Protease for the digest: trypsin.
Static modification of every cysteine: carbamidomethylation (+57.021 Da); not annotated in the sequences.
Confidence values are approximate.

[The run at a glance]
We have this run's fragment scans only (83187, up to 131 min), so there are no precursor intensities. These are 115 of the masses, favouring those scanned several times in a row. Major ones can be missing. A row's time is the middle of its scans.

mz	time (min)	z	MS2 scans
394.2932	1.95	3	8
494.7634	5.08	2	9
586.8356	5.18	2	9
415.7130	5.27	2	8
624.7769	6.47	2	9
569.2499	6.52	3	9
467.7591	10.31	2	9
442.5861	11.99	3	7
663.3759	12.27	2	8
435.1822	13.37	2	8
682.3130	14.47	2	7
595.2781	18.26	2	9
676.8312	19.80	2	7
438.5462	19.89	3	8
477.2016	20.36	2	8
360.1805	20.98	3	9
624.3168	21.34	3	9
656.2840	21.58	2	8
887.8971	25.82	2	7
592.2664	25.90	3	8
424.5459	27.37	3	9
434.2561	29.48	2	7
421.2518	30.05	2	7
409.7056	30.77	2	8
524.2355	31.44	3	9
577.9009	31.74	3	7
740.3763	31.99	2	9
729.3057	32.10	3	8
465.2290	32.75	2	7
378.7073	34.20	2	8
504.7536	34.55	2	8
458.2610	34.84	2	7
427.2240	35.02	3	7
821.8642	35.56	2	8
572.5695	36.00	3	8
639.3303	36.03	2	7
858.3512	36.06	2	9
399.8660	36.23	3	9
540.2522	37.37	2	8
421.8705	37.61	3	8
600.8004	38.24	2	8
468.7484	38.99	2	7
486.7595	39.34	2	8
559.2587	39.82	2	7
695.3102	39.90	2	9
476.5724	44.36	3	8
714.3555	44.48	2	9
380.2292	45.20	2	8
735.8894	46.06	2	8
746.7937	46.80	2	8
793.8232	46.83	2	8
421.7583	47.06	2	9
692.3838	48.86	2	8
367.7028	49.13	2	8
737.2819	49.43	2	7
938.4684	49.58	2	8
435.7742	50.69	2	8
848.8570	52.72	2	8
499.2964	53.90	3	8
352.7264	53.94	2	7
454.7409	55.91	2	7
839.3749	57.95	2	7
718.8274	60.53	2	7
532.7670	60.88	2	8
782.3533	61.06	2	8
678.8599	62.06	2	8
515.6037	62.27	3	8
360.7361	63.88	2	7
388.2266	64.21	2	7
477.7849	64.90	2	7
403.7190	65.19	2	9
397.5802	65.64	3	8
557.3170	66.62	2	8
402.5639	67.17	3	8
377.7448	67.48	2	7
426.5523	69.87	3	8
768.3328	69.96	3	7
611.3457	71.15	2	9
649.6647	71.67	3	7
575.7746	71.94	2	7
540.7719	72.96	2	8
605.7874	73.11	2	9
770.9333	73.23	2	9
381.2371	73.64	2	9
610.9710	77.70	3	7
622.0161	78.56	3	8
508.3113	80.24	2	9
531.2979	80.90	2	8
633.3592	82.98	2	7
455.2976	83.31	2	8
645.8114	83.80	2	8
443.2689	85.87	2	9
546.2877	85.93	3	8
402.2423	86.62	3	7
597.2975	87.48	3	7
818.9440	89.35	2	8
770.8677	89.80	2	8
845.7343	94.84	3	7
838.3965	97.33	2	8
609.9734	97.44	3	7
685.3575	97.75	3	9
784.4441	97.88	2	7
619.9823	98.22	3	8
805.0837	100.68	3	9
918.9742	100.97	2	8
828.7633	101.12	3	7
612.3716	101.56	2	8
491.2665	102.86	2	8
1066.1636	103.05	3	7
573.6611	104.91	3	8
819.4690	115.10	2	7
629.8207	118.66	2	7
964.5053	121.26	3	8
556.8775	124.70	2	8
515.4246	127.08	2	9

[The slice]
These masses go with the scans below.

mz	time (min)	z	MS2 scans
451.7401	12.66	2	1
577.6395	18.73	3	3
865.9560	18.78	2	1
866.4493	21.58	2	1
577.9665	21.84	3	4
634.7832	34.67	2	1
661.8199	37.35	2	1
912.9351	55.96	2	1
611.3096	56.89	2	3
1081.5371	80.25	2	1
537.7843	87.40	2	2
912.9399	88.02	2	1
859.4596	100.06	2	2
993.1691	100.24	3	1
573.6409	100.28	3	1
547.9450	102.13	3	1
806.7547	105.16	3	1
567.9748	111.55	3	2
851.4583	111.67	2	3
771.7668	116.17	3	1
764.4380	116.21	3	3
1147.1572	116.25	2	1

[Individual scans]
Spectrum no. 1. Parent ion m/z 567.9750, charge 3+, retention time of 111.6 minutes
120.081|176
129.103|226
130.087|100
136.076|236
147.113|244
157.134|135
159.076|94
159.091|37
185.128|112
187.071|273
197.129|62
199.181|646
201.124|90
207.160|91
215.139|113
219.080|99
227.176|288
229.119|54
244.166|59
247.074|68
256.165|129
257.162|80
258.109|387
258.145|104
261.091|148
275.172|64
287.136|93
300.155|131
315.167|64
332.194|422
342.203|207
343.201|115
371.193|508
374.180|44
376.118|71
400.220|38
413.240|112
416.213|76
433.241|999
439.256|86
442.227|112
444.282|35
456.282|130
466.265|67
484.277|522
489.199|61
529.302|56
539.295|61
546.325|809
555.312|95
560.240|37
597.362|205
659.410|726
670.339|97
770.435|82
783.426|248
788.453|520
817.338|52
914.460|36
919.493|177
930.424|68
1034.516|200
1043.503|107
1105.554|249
Fragment matches: 147.113 -> y1, 275.172 -> y2, 332.194 -> y3, 433.241 -> y4, 546.325 -> y5, 659.410 -> y6, 788.453 -> y7, 919.493 -> y8, 1034.516 -> y9, 1105.554 -> y10, 227.176 -> b2, 342.203 -> b3, 413.240 -> b4, 484.277 -> b5, 597.362 -> b6, 783.426 -> b8, 914.460 -> b9, 1043.503 -> b10, 129.103 -> y1-H2O, 130.087 -> y1-NH3, 257.162 -> y2-H2O, 258.145 -> y2-NH3, 315.167 -> y3-NH3, 416.213 -> y4-NH3, 529.302 -> y5-NH3, 770.435 -> y7-H2O, 466.265 -> b5-H2O, 199.181 -> a2, 456.282 -> a5, 157.134 -> int AI-CO, 159.076 -> int TG, 185.128 -> int AI, 187.071 -> int DA, 197.129 -> int IT-H2O, 201.124 -> int LD-CO, 215.139 -> int IT, 219.080 -> int DM-CO, 229.119 -> int LD, 247.074 -> int DM, 256.165 -> int AAI, 258.109 -> int DAA, 261.091 -> int ME, 287.136 -> int TGQ, 300.155 -> int LDA, 371.193 -> int LDAA, 376.118 -> int DME, 400.220 -> int ITGQ, 489.199 -> int DMEL
Call: LLDAAIADMELITGQK
Confidence: 99%

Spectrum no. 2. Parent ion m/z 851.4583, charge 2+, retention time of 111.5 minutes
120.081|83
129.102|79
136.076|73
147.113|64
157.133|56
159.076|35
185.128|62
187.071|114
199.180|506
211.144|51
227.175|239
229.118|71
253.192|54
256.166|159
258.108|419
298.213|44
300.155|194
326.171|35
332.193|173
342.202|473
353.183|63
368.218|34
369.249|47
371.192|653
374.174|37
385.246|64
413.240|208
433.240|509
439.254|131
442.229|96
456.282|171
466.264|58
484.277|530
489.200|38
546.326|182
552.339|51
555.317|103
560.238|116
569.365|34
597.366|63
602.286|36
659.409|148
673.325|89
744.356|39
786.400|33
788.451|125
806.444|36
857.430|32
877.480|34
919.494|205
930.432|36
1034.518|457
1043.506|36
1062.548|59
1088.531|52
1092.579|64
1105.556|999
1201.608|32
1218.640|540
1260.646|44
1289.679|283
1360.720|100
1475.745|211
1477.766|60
Same neutral mass as scan 1, in a different charge state and at about the same time. The peaks in common include scan 1's y3, y4, y5, y6, y7, y8, y9 and y10.
Fragment matches: 147.113 -> y1, 332.193 -> y3, 433.240 -> y4, 546.326 -> y5, 659.409 -> y6, 788.451 -> y7, 919.494 -> y8, 1034.518 -> y9, 1105.556 -> y10, 1218.640 -> y11, 1289.679 -> y12, 1360.720 -> y13, 1475.745 -> y14, 227.175 -> b2, 342.202 -> b3, 413.240 -> b4, 484.277 -> b5, 597.366 -> b6, 1043.506 -> b10, 129.102 -> y1-H2O, 1088.531 -> y10-NH3, 1201.608 -> y11-NH3, 786.400 -> y15-NH3²⁺, 466.264 -> b5-H2O, 199.180 -> a2, 385.246 -> a4, 456.282 -> a5, 569.365 -> a6, 157.133 -> int AI-CO, 159.076 -> int TG, 185.128 -> int AI, 187.071 -> int DA, 229.118 -> int LD, 256.166 -> int AAI, 258.108 -> int DAA, 300.155 -> int LDA, 371.192 -> int LDAA, 374.174 -> int MEL, 489.200 -> int DMEL
Call: LLDAAIADMELITGQK
Confidence: 99%

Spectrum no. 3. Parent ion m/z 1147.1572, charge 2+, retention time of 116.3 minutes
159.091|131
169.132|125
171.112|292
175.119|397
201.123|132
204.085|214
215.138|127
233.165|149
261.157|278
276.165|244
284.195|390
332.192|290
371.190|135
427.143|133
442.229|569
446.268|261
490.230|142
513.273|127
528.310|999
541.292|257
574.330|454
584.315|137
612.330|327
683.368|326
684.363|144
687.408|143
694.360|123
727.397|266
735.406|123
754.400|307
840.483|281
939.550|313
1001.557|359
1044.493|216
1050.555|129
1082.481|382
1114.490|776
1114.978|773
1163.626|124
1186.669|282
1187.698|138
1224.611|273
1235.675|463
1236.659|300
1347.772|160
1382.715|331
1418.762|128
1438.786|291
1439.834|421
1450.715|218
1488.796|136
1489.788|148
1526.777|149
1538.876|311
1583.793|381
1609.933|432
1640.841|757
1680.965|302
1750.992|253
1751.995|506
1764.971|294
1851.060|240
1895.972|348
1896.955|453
Fragment matches: 261.157 -> y2, 332.192 -> y3, 528.310 -> y5, 727.397 -> y7, 840.483 -> y8, 939.550 -> y9, 1438.786 -> y13, 1750.992 -> y17, 171.112 -> b2, 371.190 -> b4, 442.229 -> b5, 541.292 -> b6, 612.330 -> b7, 683.368 -> b8, 754.400 -> b9, 284.195 -> int VIA, 1751.995 -> y17 M+1
Call: GIEAAVAAAVEELKVIAQPVANK isolated at M+2
Confidence: 98%

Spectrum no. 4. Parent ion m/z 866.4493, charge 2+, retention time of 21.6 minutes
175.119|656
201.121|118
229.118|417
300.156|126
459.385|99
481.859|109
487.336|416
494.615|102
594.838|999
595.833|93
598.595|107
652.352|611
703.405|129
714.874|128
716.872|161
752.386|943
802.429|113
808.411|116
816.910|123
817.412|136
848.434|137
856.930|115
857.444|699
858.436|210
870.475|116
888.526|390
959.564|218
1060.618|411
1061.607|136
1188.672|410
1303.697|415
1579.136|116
Fragment matches: 175.119 -> y1, 487.336 -> y4, 703.405 -> y6, 888.526 -> y8, 959.564 -> y9, 1060.618 -> y10, 1188.672 -> y12, 594.838 -> y12²⁺, 1303.697 -> y13, 652.352 -> y13²⁺, 716.872 -> y14²⁺, 752.386 -> y15²⁺, 816.910 -> y16²⁺, 229.118 -> b2, 300.156 -> b3, 201.121 -> a2, 857.444 -> prec-H2O²⁺, 817.412 -> y16²⁺ M+1
Call: VEAEN(deam)GATAGKTDLAKR
Confidence: 99%

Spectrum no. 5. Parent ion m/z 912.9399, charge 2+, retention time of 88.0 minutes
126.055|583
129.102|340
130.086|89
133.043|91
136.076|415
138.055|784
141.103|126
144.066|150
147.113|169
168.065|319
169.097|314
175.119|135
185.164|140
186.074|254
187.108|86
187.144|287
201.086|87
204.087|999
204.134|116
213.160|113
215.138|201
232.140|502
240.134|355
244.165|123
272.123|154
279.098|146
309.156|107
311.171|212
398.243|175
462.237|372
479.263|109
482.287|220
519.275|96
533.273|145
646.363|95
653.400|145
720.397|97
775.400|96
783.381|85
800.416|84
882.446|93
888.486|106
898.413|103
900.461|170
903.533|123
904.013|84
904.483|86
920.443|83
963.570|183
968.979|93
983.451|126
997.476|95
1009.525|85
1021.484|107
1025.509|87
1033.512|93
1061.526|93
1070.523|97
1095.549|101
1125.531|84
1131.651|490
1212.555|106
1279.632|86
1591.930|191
Fragment matches: 147.113 -> y1, 462.237 -> y4, 533.273 -> y5, 646.363 -> y6, 920.443 -> y8, 1021.484 -> y9, 129.102 -> y1-H2O, 130.086 -> y1-NH3, 398.243 -> y4-CH4SO, 133.043 -> immonium C(cam)
Call: IISAASCTTNCLAPM(ox)AK
Confidence: 35%
Lower-ranked matches: another sequence or form (prob. 65%)

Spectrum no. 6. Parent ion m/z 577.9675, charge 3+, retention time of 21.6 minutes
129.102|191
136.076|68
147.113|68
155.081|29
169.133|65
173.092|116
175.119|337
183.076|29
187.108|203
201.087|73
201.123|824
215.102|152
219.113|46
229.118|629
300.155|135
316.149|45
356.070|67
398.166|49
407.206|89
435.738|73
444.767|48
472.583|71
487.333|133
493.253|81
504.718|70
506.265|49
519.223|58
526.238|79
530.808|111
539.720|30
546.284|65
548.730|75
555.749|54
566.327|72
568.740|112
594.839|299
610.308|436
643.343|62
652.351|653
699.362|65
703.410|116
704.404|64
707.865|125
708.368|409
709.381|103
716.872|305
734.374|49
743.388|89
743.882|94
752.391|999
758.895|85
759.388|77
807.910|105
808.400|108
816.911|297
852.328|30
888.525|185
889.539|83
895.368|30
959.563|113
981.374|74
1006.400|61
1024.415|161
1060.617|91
Same neutral mass as scan 4, at another charge and at about the same time. Shared peaks include scan 4's y8, y9, y10, y12²⁺, y13²⁺, y14²⁺, y15²⁺ and y16²⁺.
Fragment matches: 175.119 -> y1, 487.333 -> y4, 703.410 -> y6, 888.525 -> y8, 444.767 -> y8²⁺, 959.563 -> y9, 1060.617 -> y10, 530.808 -> y10²⁺, 566.327 -> y11²⁺, 594.839 -> y12²⁺, 652.351 -> y13²⁺, 716.872 -> y14²⁺, 752.391 -> y15²⁺, 816.911 -> y16²⁺, 229.118 -> b2, 300.155 -> b3, 643.343 -> y13-H2O²⁺, 707.865 -> y14-H2O²⁺, 743.388 -> y15-H2O²⁺, 743.882 -> y15-NH3²⁺, 807.910 -> y16-H2O²⁺, 808.400 -> y16-NH3²⁺, 201.123 -> a2, 155.081 -> int AT-H2O, 173.092 -> int AT, 183.076 -> int EA-H2O, 201.087 -> int EA
Call: VEAEN(deam)GATAGKTDLAKR
Confidence: 99%

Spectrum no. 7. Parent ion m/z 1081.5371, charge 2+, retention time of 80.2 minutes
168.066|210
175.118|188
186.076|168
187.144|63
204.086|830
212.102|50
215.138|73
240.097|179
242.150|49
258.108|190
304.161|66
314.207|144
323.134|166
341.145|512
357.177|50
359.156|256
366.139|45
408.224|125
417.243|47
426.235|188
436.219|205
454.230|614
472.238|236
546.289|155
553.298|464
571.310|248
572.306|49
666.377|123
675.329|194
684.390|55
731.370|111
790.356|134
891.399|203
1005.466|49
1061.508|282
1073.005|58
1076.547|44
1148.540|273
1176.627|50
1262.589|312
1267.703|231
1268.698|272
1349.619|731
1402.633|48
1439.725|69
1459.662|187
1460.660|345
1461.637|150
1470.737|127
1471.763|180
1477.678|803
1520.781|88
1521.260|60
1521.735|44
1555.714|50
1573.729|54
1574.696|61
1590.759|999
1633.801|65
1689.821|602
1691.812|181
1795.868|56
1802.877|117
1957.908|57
Fragment matches: 175.118 -> y1, 304.161 -> y2, 417.243 -> y3, 546.289 -> y4, 675.329 -> y5, 790.356 -> y6, 891.399 -> y7, 1061.508 -> y9, 1148.540 -> y10, 1262.589 -> y11, 1349.619 -> y12, 1477.678 -> y13, 1590.759 -> y14, 1689.821 -> y15, 258.108 -> b2, 359.156 -> b3, 472.238 -> b4, 571.310 -> b5, 684.390 -> b6, 1459.662 -> y13-H2O, 1460.660 -> y13-NH3, 1573.729 -> y14-NH3, 240.097 -> b2-H2O, 341.145 -> b3-H2O, 454.230 -> b4-H2O, 553.298 -> b5-H2O, 666.377 -> b6-H2O, 187.144 -> int TI-CO, 215.138 -> int TI, 242.150 -> int IQ, 314.207 -> int TIV
Call: EQTIVIQSNSGLTDEEIER isolated at M+1
Confidence: 99%

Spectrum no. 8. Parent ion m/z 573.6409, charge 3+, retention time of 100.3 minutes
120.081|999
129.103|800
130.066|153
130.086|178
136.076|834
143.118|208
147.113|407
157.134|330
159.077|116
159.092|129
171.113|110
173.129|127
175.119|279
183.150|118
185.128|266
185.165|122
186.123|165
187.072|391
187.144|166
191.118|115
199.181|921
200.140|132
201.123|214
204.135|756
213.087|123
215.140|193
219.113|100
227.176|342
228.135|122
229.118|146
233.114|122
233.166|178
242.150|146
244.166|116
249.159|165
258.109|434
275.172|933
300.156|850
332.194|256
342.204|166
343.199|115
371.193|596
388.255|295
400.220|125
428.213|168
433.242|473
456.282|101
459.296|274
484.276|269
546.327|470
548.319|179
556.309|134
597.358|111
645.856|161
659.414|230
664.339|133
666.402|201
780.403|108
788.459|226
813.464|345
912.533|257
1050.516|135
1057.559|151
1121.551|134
Fragment matches: 147.113 -> y1, 275.172 -> y2, 332.194 -> y3, 433.242 -> y4, 546.327 -> y5, 659.414 -> y6, 788.459 -> y7, 1050.516 -> y9, 1121.551 -> y10, 227.176 -> b2, 342.204 -> b3, 484.276 -> b5, 597.358 -> b6, 129.103 -> y1-H2O, 130.086 -> y1-NH3, 1057.559 -> y10-CH4SO, 199.181 -> a2, 456.282 -> a5, 258.109 -> int DAA, 300.156 -> int LDA, 371.193 -> int LDAA, 400.220 -> int ITGQ
Call: LLDAAIADM(ox)ELITGQK isolated at M+1
Confidence: 99%

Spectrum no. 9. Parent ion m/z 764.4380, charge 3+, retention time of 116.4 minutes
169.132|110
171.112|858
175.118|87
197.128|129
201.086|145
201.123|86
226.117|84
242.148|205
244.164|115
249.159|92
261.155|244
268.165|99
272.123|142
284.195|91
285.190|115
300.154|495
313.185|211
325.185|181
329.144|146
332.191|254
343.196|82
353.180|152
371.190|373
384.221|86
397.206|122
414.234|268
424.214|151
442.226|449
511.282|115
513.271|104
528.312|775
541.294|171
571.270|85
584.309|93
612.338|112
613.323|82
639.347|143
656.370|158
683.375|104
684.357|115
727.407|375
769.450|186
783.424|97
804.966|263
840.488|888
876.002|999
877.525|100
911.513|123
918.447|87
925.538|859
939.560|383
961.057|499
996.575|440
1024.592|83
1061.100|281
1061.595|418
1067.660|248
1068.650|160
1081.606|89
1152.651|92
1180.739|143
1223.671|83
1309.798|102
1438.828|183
Fragment matches: 261.155 -> y2, 332.191 -> y3, 528.312 -> y5, 656.370 -> y6, 727.407 -> y7, 840.488 -> y8, 939.560 -> y9, 1067.660 -> y10, 1180.739 -> y11, 1438.828 -> y13, 769.450 -> y14²⁺, 804.966 -> y15²⁺, 876.002 -> y17²⁺, 925.538 -> y18²⁺, 961.057 -> y19²⁺, 996.575 -> y20²⁺, 1061.100 -> y21²⁺, 171.112 -> b2, 300.154 -> b3, 371.190 -> b4, 442.226 -> b5, 541.294 -> b6, 612.338 -> b7, 683.375 -> b8, 414.234 -> y4-NH3, 511.282 -> y5-NH3, 639.347 -> y6-NH3, 353.180 -> b4-H2O, 424.214 -> b5-H2O, 343.196 -> a4, 169.132 -> int PV-CO, 197.128 -> int PV, 201.086 -> int EA, 226.117 -> int QP, 242.148 -> int AAV, 268.165 -> int PVA, 272.123 -> int EAA, 284.195 -> int VIA, 313.185 -> int IAQ, 325.185 -> int QPV, 1061.595 -> y21²⁺ M+1
Call: GIEAAVAAAVEELKVIAQPVANK
Confidence: 99%

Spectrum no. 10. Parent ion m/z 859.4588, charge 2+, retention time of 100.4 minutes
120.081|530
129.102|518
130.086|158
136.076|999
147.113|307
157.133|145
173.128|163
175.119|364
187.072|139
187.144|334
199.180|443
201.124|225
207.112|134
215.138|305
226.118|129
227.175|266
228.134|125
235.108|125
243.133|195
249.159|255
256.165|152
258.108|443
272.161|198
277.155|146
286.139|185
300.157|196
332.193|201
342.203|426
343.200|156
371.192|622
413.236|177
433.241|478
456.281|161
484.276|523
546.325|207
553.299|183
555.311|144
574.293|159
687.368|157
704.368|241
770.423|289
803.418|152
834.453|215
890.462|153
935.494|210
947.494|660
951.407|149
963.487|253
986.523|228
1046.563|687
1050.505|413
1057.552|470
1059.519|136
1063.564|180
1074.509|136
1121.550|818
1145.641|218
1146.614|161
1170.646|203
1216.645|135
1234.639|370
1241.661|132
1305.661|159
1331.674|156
Relative to scan 1, the neutral mass is about 16.00 Da heavier. Recurring here: that scan's b2, b3, b4, b5, y1, y3, y4 and y5. Moved by the same mass: scan 1's y8 to 935.494, y9 to 1050.505, y10 to 1121.550.
Fragment matches: 147.113 -> y1, 332.193 -> y3, 433.241 -> y4, 546.325 -> y5, 935.494 -> y8, 1050.505 -> y9, 1121.550 -> y10, 1234.639 -> y11, 1305.661 -> y12, 227.175 -> b2, 342.203 -> b3, 413.236 -> b4, 484.276 -> b5, 129.102 -> y1-H2O, 130.086 -> y1-NH3, 1057.552 -> y10-CH4SO, 199.180 -> a2, 456.281 -> a5, 256.165 -> int AAI, 258.108 -> int DAA, 272.161 -> int ITG, 300.157 -> int LDA, 371.192 -> int LDAA
Call: LLDAAIADM(ox)ELITGQK
Confidence: 99%

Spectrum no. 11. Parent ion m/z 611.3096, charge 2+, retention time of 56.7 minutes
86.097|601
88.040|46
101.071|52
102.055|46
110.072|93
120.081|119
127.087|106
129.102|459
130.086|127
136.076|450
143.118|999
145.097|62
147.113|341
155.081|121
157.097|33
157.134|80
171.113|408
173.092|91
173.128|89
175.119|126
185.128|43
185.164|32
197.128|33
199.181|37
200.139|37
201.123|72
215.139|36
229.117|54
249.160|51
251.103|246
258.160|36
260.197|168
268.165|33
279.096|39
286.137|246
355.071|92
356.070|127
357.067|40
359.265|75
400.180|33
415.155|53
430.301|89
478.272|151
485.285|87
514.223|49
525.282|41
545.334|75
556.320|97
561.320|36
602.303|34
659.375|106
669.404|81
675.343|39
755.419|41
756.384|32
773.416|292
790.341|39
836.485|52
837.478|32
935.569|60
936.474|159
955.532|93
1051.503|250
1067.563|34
Fragment matches: 147.113 -> y1, 260.197 -> y2, 359.265 -> y3, 430.301 -> y4, 545.334 -> y5, 659.375 -> y6, 773.416 -> y7, 936.474 -> y8, 1051.503 -> y9, 171.113 -> b2, 286.137 -> b3, 129.102 -> y1-H2O, 130.086 -> y1-NH3, 756.384 -> y7-NH3, 143.118 -> a2, 602.303 -> prec-H2O²⁺, 201.123 -> int LD-CO, 229.117 -> int LD, 251.103 -> int DY-CO, 279.096 -> int DY, 400.180 -> int NDAV, 415.155 -> int NNDA, 86.097 -> immonium L/I, 88.040 -> immonium D, 136.076 -> immonium Y
Call: GLDYNNDAVIK
Confidence: 99%

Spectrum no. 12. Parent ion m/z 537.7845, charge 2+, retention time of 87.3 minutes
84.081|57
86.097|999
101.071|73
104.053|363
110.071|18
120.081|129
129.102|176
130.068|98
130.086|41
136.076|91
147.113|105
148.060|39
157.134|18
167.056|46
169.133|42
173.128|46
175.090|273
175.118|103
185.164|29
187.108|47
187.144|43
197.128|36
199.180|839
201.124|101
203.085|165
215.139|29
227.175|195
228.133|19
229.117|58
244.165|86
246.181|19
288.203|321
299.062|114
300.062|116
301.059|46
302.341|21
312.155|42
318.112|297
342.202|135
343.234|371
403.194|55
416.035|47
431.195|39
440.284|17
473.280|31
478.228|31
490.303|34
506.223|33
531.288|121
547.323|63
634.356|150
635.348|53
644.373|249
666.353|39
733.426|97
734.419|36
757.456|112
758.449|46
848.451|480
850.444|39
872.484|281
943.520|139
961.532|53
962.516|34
Fragment matches: 175.118 -> y1, 288.203 -> y2, 531.288 -> y4, 644.373 -> y5, 757.456 -> y6, 872.484 -> y7, 943.520 -> y8, 203.085 -> b2, 318.112 -> b3, 431.195 -> b4, 175.090 -> a2, 201.124 -> int DI-CO, 229.117 -> int DI, 86.097 -> immonium L/I, 101.071 -> immonium Q, 104.053 -> immonium M
Call: MADILQDIR
Confidence: 99%
Likely interfering peptide: LIDVSGFPVK, 2+, precursor 537.81. Ions: 147.113 -> y1, 227.175 -> b2, 246.181 -> y2, 342.202 -> b3, 343.234 -> y3, 490.303 -> y4, 547.323 -> y5, 634.356 -> y6, 733.426 -> y7, 848.451 -> y8, 961.532 -> y9

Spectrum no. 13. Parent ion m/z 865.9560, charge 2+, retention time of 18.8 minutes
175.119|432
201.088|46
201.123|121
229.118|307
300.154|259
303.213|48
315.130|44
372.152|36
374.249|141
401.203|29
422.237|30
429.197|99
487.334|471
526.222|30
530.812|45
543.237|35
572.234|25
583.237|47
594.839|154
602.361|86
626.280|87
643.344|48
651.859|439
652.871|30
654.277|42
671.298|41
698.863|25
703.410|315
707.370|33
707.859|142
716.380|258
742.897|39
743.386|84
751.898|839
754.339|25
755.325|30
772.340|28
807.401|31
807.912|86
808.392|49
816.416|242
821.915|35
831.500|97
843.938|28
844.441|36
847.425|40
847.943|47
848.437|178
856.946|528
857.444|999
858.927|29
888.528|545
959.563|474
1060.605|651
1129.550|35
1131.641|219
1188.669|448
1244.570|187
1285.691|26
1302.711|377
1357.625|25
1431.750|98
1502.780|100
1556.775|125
Compared with scan 6, this peptide measures about 0.98 Da lighter. Recurring here: that scan's y1, y4, y6, y8, y9, y10, y10²⁺ and y12²⁺. Shifted by that mass, divided by the ion's charge: scan 6's y13²⁺ to 651.859, y14²⁺ to 716.380, y15²⁺ to 751.898, y16²⁺ to 816.416.
Fragment matches: 175.119 -> y1, 303.213 -> y2, 374.249 -> y3, 487.334 -> y4, 602.361 -> y5, 703.410 -> y6, 831.500 -> y7, 888.528 -> y8, 959.563 -> y9, 1060.605 -> y10, 530.812 -> y10²⁺, 1131.641 -> y11, 1188.669 -> y12, 594.839 -> y12²⁺, 1302.711 -> y13, 651.859 -> y13²⁺, 1431.750 -> y14, 716.380 -> y14²⁺, 1502.780 -> y15, 751.898 -> y15²⁺, 816.416 -> y16²⁺, 229.118 -> b2, 300.154 -> b3, 429.197 -> b4, 543.237 -> b5, 671.298 -> b7, 772.340 -> b8, 1129.550 -> b12, 1244.570 -> b13, 1556.775 -> b16, 1285.691 -> y13-NH3, 643.344 -> y13-NH3²⁺, 707.370 -> y14-H2O²⁺, 707.859 -> y14-NH3²⁺, 742.897 -> y15-H2O²⁺, 743.386 -> y15-NH3²⁺, 807.912 -> y16-NH3²⁺, 526.222 -> b5-NH3, 583.237 -> b6-NH3, 654.277 -> b7-NH3, 754.339 -> b8-H2O, 755.325 -> b8-NH3, 201.123 -> a2, 401.203 -> a4, 856.946 -> prec-H2O²⁺, 857.444 -> prec-NH3²⁺, 201.088 -> int EA, 315.130 -> int AEN, 372.152 -> int AENG
Call: VEAENGATAGKTDLAKR
Confidence: 99%

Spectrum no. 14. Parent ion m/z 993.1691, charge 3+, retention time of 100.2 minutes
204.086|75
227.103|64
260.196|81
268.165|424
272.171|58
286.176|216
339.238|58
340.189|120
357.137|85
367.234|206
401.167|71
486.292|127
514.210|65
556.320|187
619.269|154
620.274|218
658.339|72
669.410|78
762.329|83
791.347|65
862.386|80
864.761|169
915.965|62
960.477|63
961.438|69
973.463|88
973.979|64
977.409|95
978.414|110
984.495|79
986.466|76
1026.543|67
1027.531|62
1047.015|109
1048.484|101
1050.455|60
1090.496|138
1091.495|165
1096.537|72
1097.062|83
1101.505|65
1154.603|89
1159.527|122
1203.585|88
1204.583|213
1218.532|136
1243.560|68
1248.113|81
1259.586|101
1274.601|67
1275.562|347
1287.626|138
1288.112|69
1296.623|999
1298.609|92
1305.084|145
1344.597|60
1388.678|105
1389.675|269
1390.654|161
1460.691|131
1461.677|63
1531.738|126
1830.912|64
Fragment matches: 556.320 -> y5, 669.410 -> y6, 1026.543 -> y9, 1830.912 -> y16, 915.965 -> y16²⁺, 973.463 -> y17²⁺, 1047.015 -> y18²⁺, 1096.537 -> y19²⁺, 1204.583 -> y21²⁺, 1248.113 -> y22²⁺, 1296.623 -> y23²⁺, 1389.675 -> y25²⁺, 286.176 -> b3, 1460.691 -> b14, 1287.626 -> y23-H2O²⁺, 1288.112 -> y23-NH3²⁺, 268.165 -> b3-H2O, 367.234 -> b4-H2O, 401.167 -> int PSTD
Call: VVSVPSTDVFDAQDQAYKEEVLPNAVR isolated at M+1
Confidence: 90%

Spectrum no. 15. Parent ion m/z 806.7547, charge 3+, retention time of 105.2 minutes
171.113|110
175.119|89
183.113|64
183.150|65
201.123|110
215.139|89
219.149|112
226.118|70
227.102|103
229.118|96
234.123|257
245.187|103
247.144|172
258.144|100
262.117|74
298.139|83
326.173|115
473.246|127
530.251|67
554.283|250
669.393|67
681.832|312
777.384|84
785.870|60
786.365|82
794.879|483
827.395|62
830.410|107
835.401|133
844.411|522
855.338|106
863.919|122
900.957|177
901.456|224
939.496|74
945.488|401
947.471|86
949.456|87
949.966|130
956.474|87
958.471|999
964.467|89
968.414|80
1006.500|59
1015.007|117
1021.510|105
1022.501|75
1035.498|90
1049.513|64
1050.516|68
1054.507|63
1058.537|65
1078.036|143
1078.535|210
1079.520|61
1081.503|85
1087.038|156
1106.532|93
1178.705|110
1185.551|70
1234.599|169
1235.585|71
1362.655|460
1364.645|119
Fragment matches: 245.187 -> y2, 247.144 -> b2, 827.395 -> b8, 964.467 -> b9, 1035.498 -> b10, 1106.532 -> b11, 1234.599 -> b12, 1362.655 -> b13, 681.832 -> b13²⁺, 794.879 -> b15²⁺, 844.411 -> b16²⁺, 900.957 -> b17²⁺, 958.471 -> b18²⁺, 1015.007 -> b19²⁺, 1058.537 -> b20²⁺, 1087.038 -> b21²⁺, 785.870 -> b15-H2O²⁺, 786.365 -> b15-NH3²⁺, 835.401 -> b16-H2O²⁺, 949.456 -> b18-H2O²⁺, 949.966 -> b18-NH3²⁺, 1006.500 -> b19-NH3²⁺, 1049.513 -> b20-H2O²⁺, 1078.036 -> b21-H2O²⁺, 1078.535 -> b21-NH3²⁺, 219.149 -> a2, 171.113 -> int GL, 183.113 -> int IS-H2O, 201.123 -> int IS, 226.118 -> int QP, 227.102 -> int PE, 229.118 -> int EV, 258.144 -> int ISG, 326.173 -> int PEV, 554.283 -> int PEVLD, 901.456 -> b17²⁺ M+1
Call: VFVGGEHTHAAQQPEVLDISGLI isolated at M+1
Confidence: 99%

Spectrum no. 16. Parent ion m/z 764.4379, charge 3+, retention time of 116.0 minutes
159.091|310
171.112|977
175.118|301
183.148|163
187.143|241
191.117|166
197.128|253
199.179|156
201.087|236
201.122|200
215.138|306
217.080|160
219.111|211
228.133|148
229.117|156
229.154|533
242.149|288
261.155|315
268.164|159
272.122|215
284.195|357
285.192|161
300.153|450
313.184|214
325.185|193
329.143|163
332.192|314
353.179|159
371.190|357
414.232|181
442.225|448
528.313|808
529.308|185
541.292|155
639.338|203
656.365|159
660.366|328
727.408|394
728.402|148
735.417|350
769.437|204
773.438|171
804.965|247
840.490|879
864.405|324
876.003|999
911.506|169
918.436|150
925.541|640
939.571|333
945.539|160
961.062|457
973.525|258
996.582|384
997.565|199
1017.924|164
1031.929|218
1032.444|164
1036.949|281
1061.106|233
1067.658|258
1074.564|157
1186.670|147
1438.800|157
The same precursor as scan 9 and at about the same time. The peaks in common include scan 9's y13, y14²⁺, y15²⁺, y17²⁺, y18²⁺, y19²⁺, y20²⁺ and y21²⁺.
Fragment matches: 261.155 -> y2, 332.192 -> y3, 528.313 -> y5, 656.365 -> y6, 727.408 -> y7, 840.490 -> y8, 939.571 -> y9, 1067.658 -> y10, 1438.800 -> y13, 769.437 -> y14²⁺, 804.965 -> y15²⁺, 876.003 -> y17²⁺, 925.541 -> y18²⁺, 961.062 -> y19²⁺, 996.582 -> y20²⁺, 1061.106 -> y21²⁺, 171.112 -> b2, 300.153 -> b3, 371.190 -> b4, 442.225 -> b5, 541.292 -> b6, 414.232 -> y4-NH3, 639.338 -> y6-NH3, 353.179 -> b4-H2O, 197.128 -> int PV, 201.087 -> int EA, 201.122 -> int VE-CO, 229.117 -> int VE, 242.149 -> int AAV, 268.164 -> int PVA, 272.122 -> int EAA, 284.195 -> int VIA, 313.184 -> int IAQ, 325.185 -> int QPV
Call: GIEAAVAAAVEELKVIAQPVANK
Confidence: 99%

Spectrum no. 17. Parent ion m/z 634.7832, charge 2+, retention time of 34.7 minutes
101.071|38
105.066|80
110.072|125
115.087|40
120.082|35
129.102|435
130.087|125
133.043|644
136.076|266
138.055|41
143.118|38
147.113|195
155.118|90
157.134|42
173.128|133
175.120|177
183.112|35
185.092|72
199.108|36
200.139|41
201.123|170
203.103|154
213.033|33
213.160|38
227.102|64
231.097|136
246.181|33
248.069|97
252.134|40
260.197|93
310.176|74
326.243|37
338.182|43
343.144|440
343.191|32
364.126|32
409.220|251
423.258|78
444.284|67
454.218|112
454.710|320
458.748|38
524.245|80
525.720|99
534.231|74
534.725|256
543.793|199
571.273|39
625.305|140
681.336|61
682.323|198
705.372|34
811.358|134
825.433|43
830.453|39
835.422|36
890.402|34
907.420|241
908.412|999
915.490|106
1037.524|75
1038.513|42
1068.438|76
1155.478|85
Fragment matches: 175.120 -> y1, 338.182 -> y2, 409.220 -> y3, 524.245 -> y4, 682.323 -> y6, 811.358 -> y7, 908.412 -> y8, 454.710 -> y8²⁺, 1068.438 -> y9, 534.725 -> y9²⁺, 1155.478 -> y10, 201.123 -> b2, 890.402 -> y8-H2O, 525.720 -> y9-H2O²⁺, 183.112 -> b2-H2O, 343.144 -> b3-H2O, 173.128 -> a2, 199.108 -> int PE-CO, 227.102 -> int PE, 248.069 -> int SC, 133.043 -> immonium C(cam), 136.076 -> immonium Y
Call: ISCPEGTN(deam)AYR
Confidence: 99%

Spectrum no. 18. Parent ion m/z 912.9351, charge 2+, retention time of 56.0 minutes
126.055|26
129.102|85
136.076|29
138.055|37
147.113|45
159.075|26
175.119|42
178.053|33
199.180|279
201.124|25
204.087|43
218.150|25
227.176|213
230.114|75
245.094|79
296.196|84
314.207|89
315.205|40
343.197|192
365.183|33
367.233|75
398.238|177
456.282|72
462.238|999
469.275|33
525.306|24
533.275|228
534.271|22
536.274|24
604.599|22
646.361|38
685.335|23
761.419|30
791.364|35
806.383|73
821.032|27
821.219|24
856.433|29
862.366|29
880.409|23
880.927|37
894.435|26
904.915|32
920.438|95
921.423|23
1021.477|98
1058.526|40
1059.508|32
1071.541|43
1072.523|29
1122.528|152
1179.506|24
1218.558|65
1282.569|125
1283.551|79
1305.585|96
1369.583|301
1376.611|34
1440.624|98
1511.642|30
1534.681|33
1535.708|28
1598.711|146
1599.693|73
Fragment matches: 147.113 -> y1, 218.150 -> y2, 365.183 -> y3, 462.238 -> y4, 533.275 -> y5, 646.361 -> y6, 806.383 -> y7, 920.438 -> y8, 1021.477 -> y9, 1122.528 -> y10, 1282.569 -> y11, 1369.583 -> y12, 1440.624 -> y13, 1511.642 -> y14, 1598.711 -> y15, 227.176 -> b2, 314.207 -> b3, 456.282 -> b5, 1179.506 -> b11, 129.102 -> y1-H2O, 201.124 -> y2-NH3, 398.238 -> y4-CH4SO, 469.275 -> y5-CH4SO, 856.433 -> y8-CH4SO, 1058.526 -> y10-CH4SO, 1218.558 -> y11-CH4SO, 1305.585 -> y12-CH4SO, 296.196 -> b3-H2O, 367.233 -> b4-H2O, 525.306 -> b6-H2O, 685.335 -> b7-H2O, 199.180 -> a2, 159.075 -> int SA, 230.114 -> int SAA, 245.094 -> int PM(ox), 343.197 -> int ISAA
Call: IISAASCTTNCLAPM(ox)AK
Confidence: 99%

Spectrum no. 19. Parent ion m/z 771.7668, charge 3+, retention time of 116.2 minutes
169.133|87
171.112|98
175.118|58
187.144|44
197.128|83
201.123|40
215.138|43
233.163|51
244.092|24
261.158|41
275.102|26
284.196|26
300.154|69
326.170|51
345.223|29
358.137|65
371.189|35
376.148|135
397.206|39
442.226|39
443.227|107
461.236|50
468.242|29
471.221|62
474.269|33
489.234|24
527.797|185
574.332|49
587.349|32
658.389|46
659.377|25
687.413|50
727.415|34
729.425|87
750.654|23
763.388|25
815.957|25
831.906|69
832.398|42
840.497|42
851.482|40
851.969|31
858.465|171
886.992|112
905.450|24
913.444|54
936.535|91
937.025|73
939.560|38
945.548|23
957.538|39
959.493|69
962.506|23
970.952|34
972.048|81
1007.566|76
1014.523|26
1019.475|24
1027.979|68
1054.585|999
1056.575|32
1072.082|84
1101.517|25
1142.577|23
Relative to scan 9, this peptide measures about 21.99 Da heavier. The peaks in common include that scan's b2, b3, b4, b5, y2, y7, y8 and y9. Moved by the same mass, divided by the ion's charge: scan 9's y15²⁺ to 815.957, y17²⁺ to 886.992, y18²⁺ to 936.535, y19²⁺ to 972.048, y20²⁺ to 1007.566.
Fragment matches: 261.158 -> y2, 727.415 -> y7, 840.497 -> y8, 939.560 -> y9, 815.957 -> y15²⁺, 851.482 -> y16²⁺, 886.992 -> y17²⁺, 936.535 -> y18²⁺, 972.048 -> y19²⁺, 1007.566 -> y20²⁺, 1072.082 -> y21²⁺, 171.112 -> b2, 300.154 -> b3, 371.189 -> b4, 442.226 -> b5, 284.196 -> int VIA
Call: GIEAAVAAAVEELKVIAQPVANK plus a sodium ion in place of a proton (+21.982 Da), site not determined
Confidence: 90%

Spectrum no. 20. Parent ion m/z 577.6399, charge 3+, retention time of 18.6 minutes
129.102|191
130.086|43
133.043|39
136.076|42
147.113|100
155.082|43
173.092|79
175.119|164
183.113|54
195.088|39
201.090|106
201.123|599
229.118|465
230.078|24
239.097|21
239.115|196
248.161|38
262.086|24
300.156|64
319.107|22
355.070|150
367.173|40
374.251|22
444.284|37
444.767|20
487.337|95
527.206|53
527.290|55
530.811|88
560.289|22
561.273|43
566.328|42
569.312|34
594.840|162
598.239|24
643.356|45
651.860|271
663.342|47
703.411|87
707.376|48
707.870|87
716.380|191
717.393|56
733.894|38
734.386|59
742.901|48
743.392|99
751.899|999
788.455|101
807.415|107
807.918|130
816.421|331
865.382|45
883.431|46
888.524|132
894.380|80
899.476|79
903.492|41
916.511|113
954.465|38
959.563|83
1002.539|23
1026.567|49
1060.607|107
The same neutral mass as scan 13, in a different charge state and at about the same time. Recurring here: that scan's y9, y10, y10²⁺, y12²⁺, y13²⁺, y14²⁺, y15²⁺ and y16²⁺.
Fragment matches: 175.119 -> y1, 374.251 -> y3, 487.337 -> y4, 703.411 -> y6, 888.524 -> y8, 444.767 -> y8²⁺, 959.563 -> y9, 1060.607 -> y10, 530.811 -> y10²⁺, 566.328 -> y11²⁺, 594.840 -> y12²⁺, 651.860 -> y13²⁺, 716.380 -> y14²⁺, 751.899 -> y15²⁺, 816.421 -> y16²⁺, 229.118 -> b2, 300.156 -> b3, 707.376 -> y14-H2O²⁺, 707.870 -> y14-NH3²⁺, 742.901 -> y15-H2O²⁺, 743.392 -> y15-NH3²⁺, 807.415 -> y16-H2O²⁺, 201.123 -> a2, 155.082 -> int AT-H2O, 173.092 -> int AT, 807.918 -> y16-H2O²⁺ M+1
Call: VEAENGATAGKTDLAKR
Confidence: 99%

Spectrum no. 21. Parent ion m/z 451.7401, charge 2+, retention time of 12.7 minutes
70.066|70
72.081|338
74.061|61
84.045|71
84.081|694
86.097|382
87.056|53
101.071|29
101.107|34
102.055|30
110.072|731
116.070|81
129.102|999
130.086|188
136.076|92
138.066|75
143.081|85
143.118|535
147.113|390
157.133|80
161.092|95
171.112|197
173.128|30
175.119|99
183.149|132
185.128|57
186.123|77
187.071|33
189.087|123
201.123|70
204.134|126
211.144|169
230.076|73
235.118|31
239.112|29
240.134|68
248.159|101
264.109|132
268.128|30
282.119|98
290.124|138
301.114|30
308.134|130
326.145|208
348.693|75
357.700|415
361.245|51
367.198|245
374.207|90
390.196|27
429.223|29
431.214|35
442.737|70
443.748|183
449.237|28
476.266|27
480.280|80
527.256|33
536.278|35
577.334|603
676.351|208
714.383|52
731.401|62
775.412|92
Fragment matches: 147.113 -> y1, 204.134 -> y2, 367.198 -> y3, 480.280 -> y4, 577.334 -> y5, 357.700 -> y6²⁺, 189.087 -> b2, 326.145 -> b3, 536.278 -> b5, 129.102 -> y1-H2O, 130.086 -> y1-NH3, 186.123 -> y2-H2O, 308.134 -> b3-H2O, 161.092 -> a2, 442.737 -> prec-H2O²⁺, 183.149 -> int PL-CO, 211.144 -> int PL, 235.118 -> int HP, 239.112 -> int TH, 374.207 -> int PLY, 70.066 -> immonium P, 74.061 -> immonium T, 84.081 -> immonium K-NH3, 86.097 -> immonium L/I, 101.107 -> immonium K, 110.072 -> immonium H, 136.076 -> immonium Y
Call: STHPLYGK
Confidence: 99%

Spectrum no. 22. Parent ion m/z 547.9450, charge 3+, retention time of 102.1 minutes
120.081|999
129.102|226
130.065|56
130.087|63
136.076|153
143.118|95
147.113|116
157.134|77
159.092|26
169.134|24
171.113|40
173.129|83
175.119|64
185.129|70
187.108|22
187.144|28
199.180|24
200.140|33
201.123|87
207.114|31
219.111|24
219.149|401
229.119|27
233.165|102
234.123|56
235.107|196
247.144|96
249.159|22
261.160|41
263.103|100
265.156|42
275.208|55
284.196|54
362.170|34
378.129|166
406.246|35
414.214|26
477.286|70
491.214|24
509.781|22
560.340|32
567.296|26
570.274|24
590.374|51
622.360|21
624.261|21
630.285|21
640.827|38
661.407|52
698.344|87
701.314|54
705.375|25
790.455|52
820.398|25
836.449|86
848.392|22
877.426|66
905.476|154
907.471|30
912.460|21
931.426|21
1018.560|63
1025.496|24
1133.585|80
Fragment matches: 147.113 -> y1, 275.208 -> y2, 406.246 -> y3, 477.286 -> y4, 590.374 -> y5, 661.407 -> y6, 790.455 -> y7, 905.476 -> y8, 1018.560 -> y9, 509.781 -> y9²⁺, 1133.585 -> y10, 567.296 -> y10²⁺, 640.827 -> y11²⁺, 698.344 -> y12²⁺, 247.144 -> b2, 362.170 -> b3, 624.261 -> b5, 129.102 -> y1-H2O, 130.087 -> y1-NH3, 219.149 -> a2, 157.134 -> int AL-CO, 185.129 -> int AL, 201.123 -> int DI-CO, 229.119 -> int DI, 235.107 -> int DF-CO, 263.103 -> int DF, 378.129 -> int DFD, 491.214 -> int DFDI, 120.081 -> immonium F
Call: FVDFDIDEALAMKK
Confidence: 99%

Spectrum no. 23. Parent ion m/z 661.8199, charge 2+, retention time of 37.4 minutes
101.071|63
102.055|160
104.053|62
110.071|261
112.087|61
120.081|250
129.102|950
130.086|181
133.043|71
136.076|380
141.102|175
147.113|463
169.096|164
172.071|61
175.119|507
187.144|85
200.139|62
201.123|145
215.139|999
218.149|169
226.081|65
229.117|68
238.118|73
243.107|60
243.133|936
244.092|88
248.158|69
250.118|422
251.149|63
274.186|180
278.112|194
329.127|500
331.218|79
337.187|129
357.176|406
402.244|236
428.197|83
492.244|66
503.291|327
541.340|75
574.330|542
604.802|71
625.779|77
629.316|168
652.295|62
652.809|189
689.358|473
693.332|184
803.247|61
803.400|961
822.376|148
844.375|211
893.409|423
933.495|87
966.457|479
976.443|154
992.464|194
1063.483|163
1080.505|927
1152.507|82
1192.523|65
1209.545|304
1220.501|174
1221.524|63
Fragment matches: 175.119 -> y1, 274.186 -> y2, 402.244 -> y3, 503.291 -> y4, 574.330 -> y5, 689.358 -> y6, 803.400 -> y7, 966.457 -> y8, 1080.505 -> y9, 1209.545 -> y10, 243.133 -> b2, 357.176 -> b3, 1063.483 -> y9-NH3, 1192.523 -> y10-NH3, 215.139 -> a2, 652.809 -> prec-H2O²⁺, 226.081 -> int EN-H2O, 244.092 -> int EN, 250.118 -> int NY-CO, 278.112 -> int NY, 101.071 -> immonium Q, 102.055 -> immonium E, 112.087 -> immonium R-NH3, 136.076 -> immonium Y
Call: IENYNDATQVR
Confidence: 99%

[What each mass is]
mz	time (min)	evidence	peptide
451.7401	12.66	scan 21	STHPLYGK
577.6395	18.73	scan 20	VEAENGATAGKTDLAKR
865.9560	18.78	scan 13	VEAENGATAGKTDLAKR
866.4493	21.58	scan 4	VEAEN(deam)GATAGKTDLAKR
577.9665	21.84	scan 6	VEAEN(deam)GATAGKTDLAKR
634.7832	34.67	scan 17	ISCPEGTN(deam)AYR
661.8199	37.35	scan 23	IENYNDATQVR
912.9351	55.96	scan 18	IISAASCTTNCLAPM(ox)AK
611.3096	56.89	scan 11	GLDYNNDAVIK
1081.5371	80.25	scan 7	EQTIVIQSNSGLTDEEIER isolated at M+1
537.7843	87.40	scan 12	MADILQDIR
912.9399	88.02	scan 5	IISAASCTTNCLAPM(ox)AK (only a guess)
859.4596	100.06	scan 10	LLDAAIADM(ox)ELITGQK
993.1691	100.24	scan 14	VVSVPSTDVFDAQDQAYKEEVLPNAVR isolated at M+1
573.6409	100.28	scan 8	LLDAAIADM(ox)ELITGQK isolated at M+1
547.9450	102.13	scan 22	FVDFDIDEALAMKK
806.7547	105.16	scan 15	VFVGGEHTHAAQQPEVLDISGLI isolated at M+1
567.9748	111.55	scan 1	LLDAAIADMELITGQK
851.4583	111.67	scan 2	LLDAAIADMELITGQK
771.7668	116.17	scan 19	GIEAAVAAAVEELKVIAQPVANK + a sodium ion in place of a proton (+21.982 Da) (site open)
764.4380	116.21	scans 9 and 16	GIEAAVAAAVEELKVIAQPVANK
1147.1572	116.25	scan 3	GIEAAVAAAVEELKVIAQPVANK isolated at M+2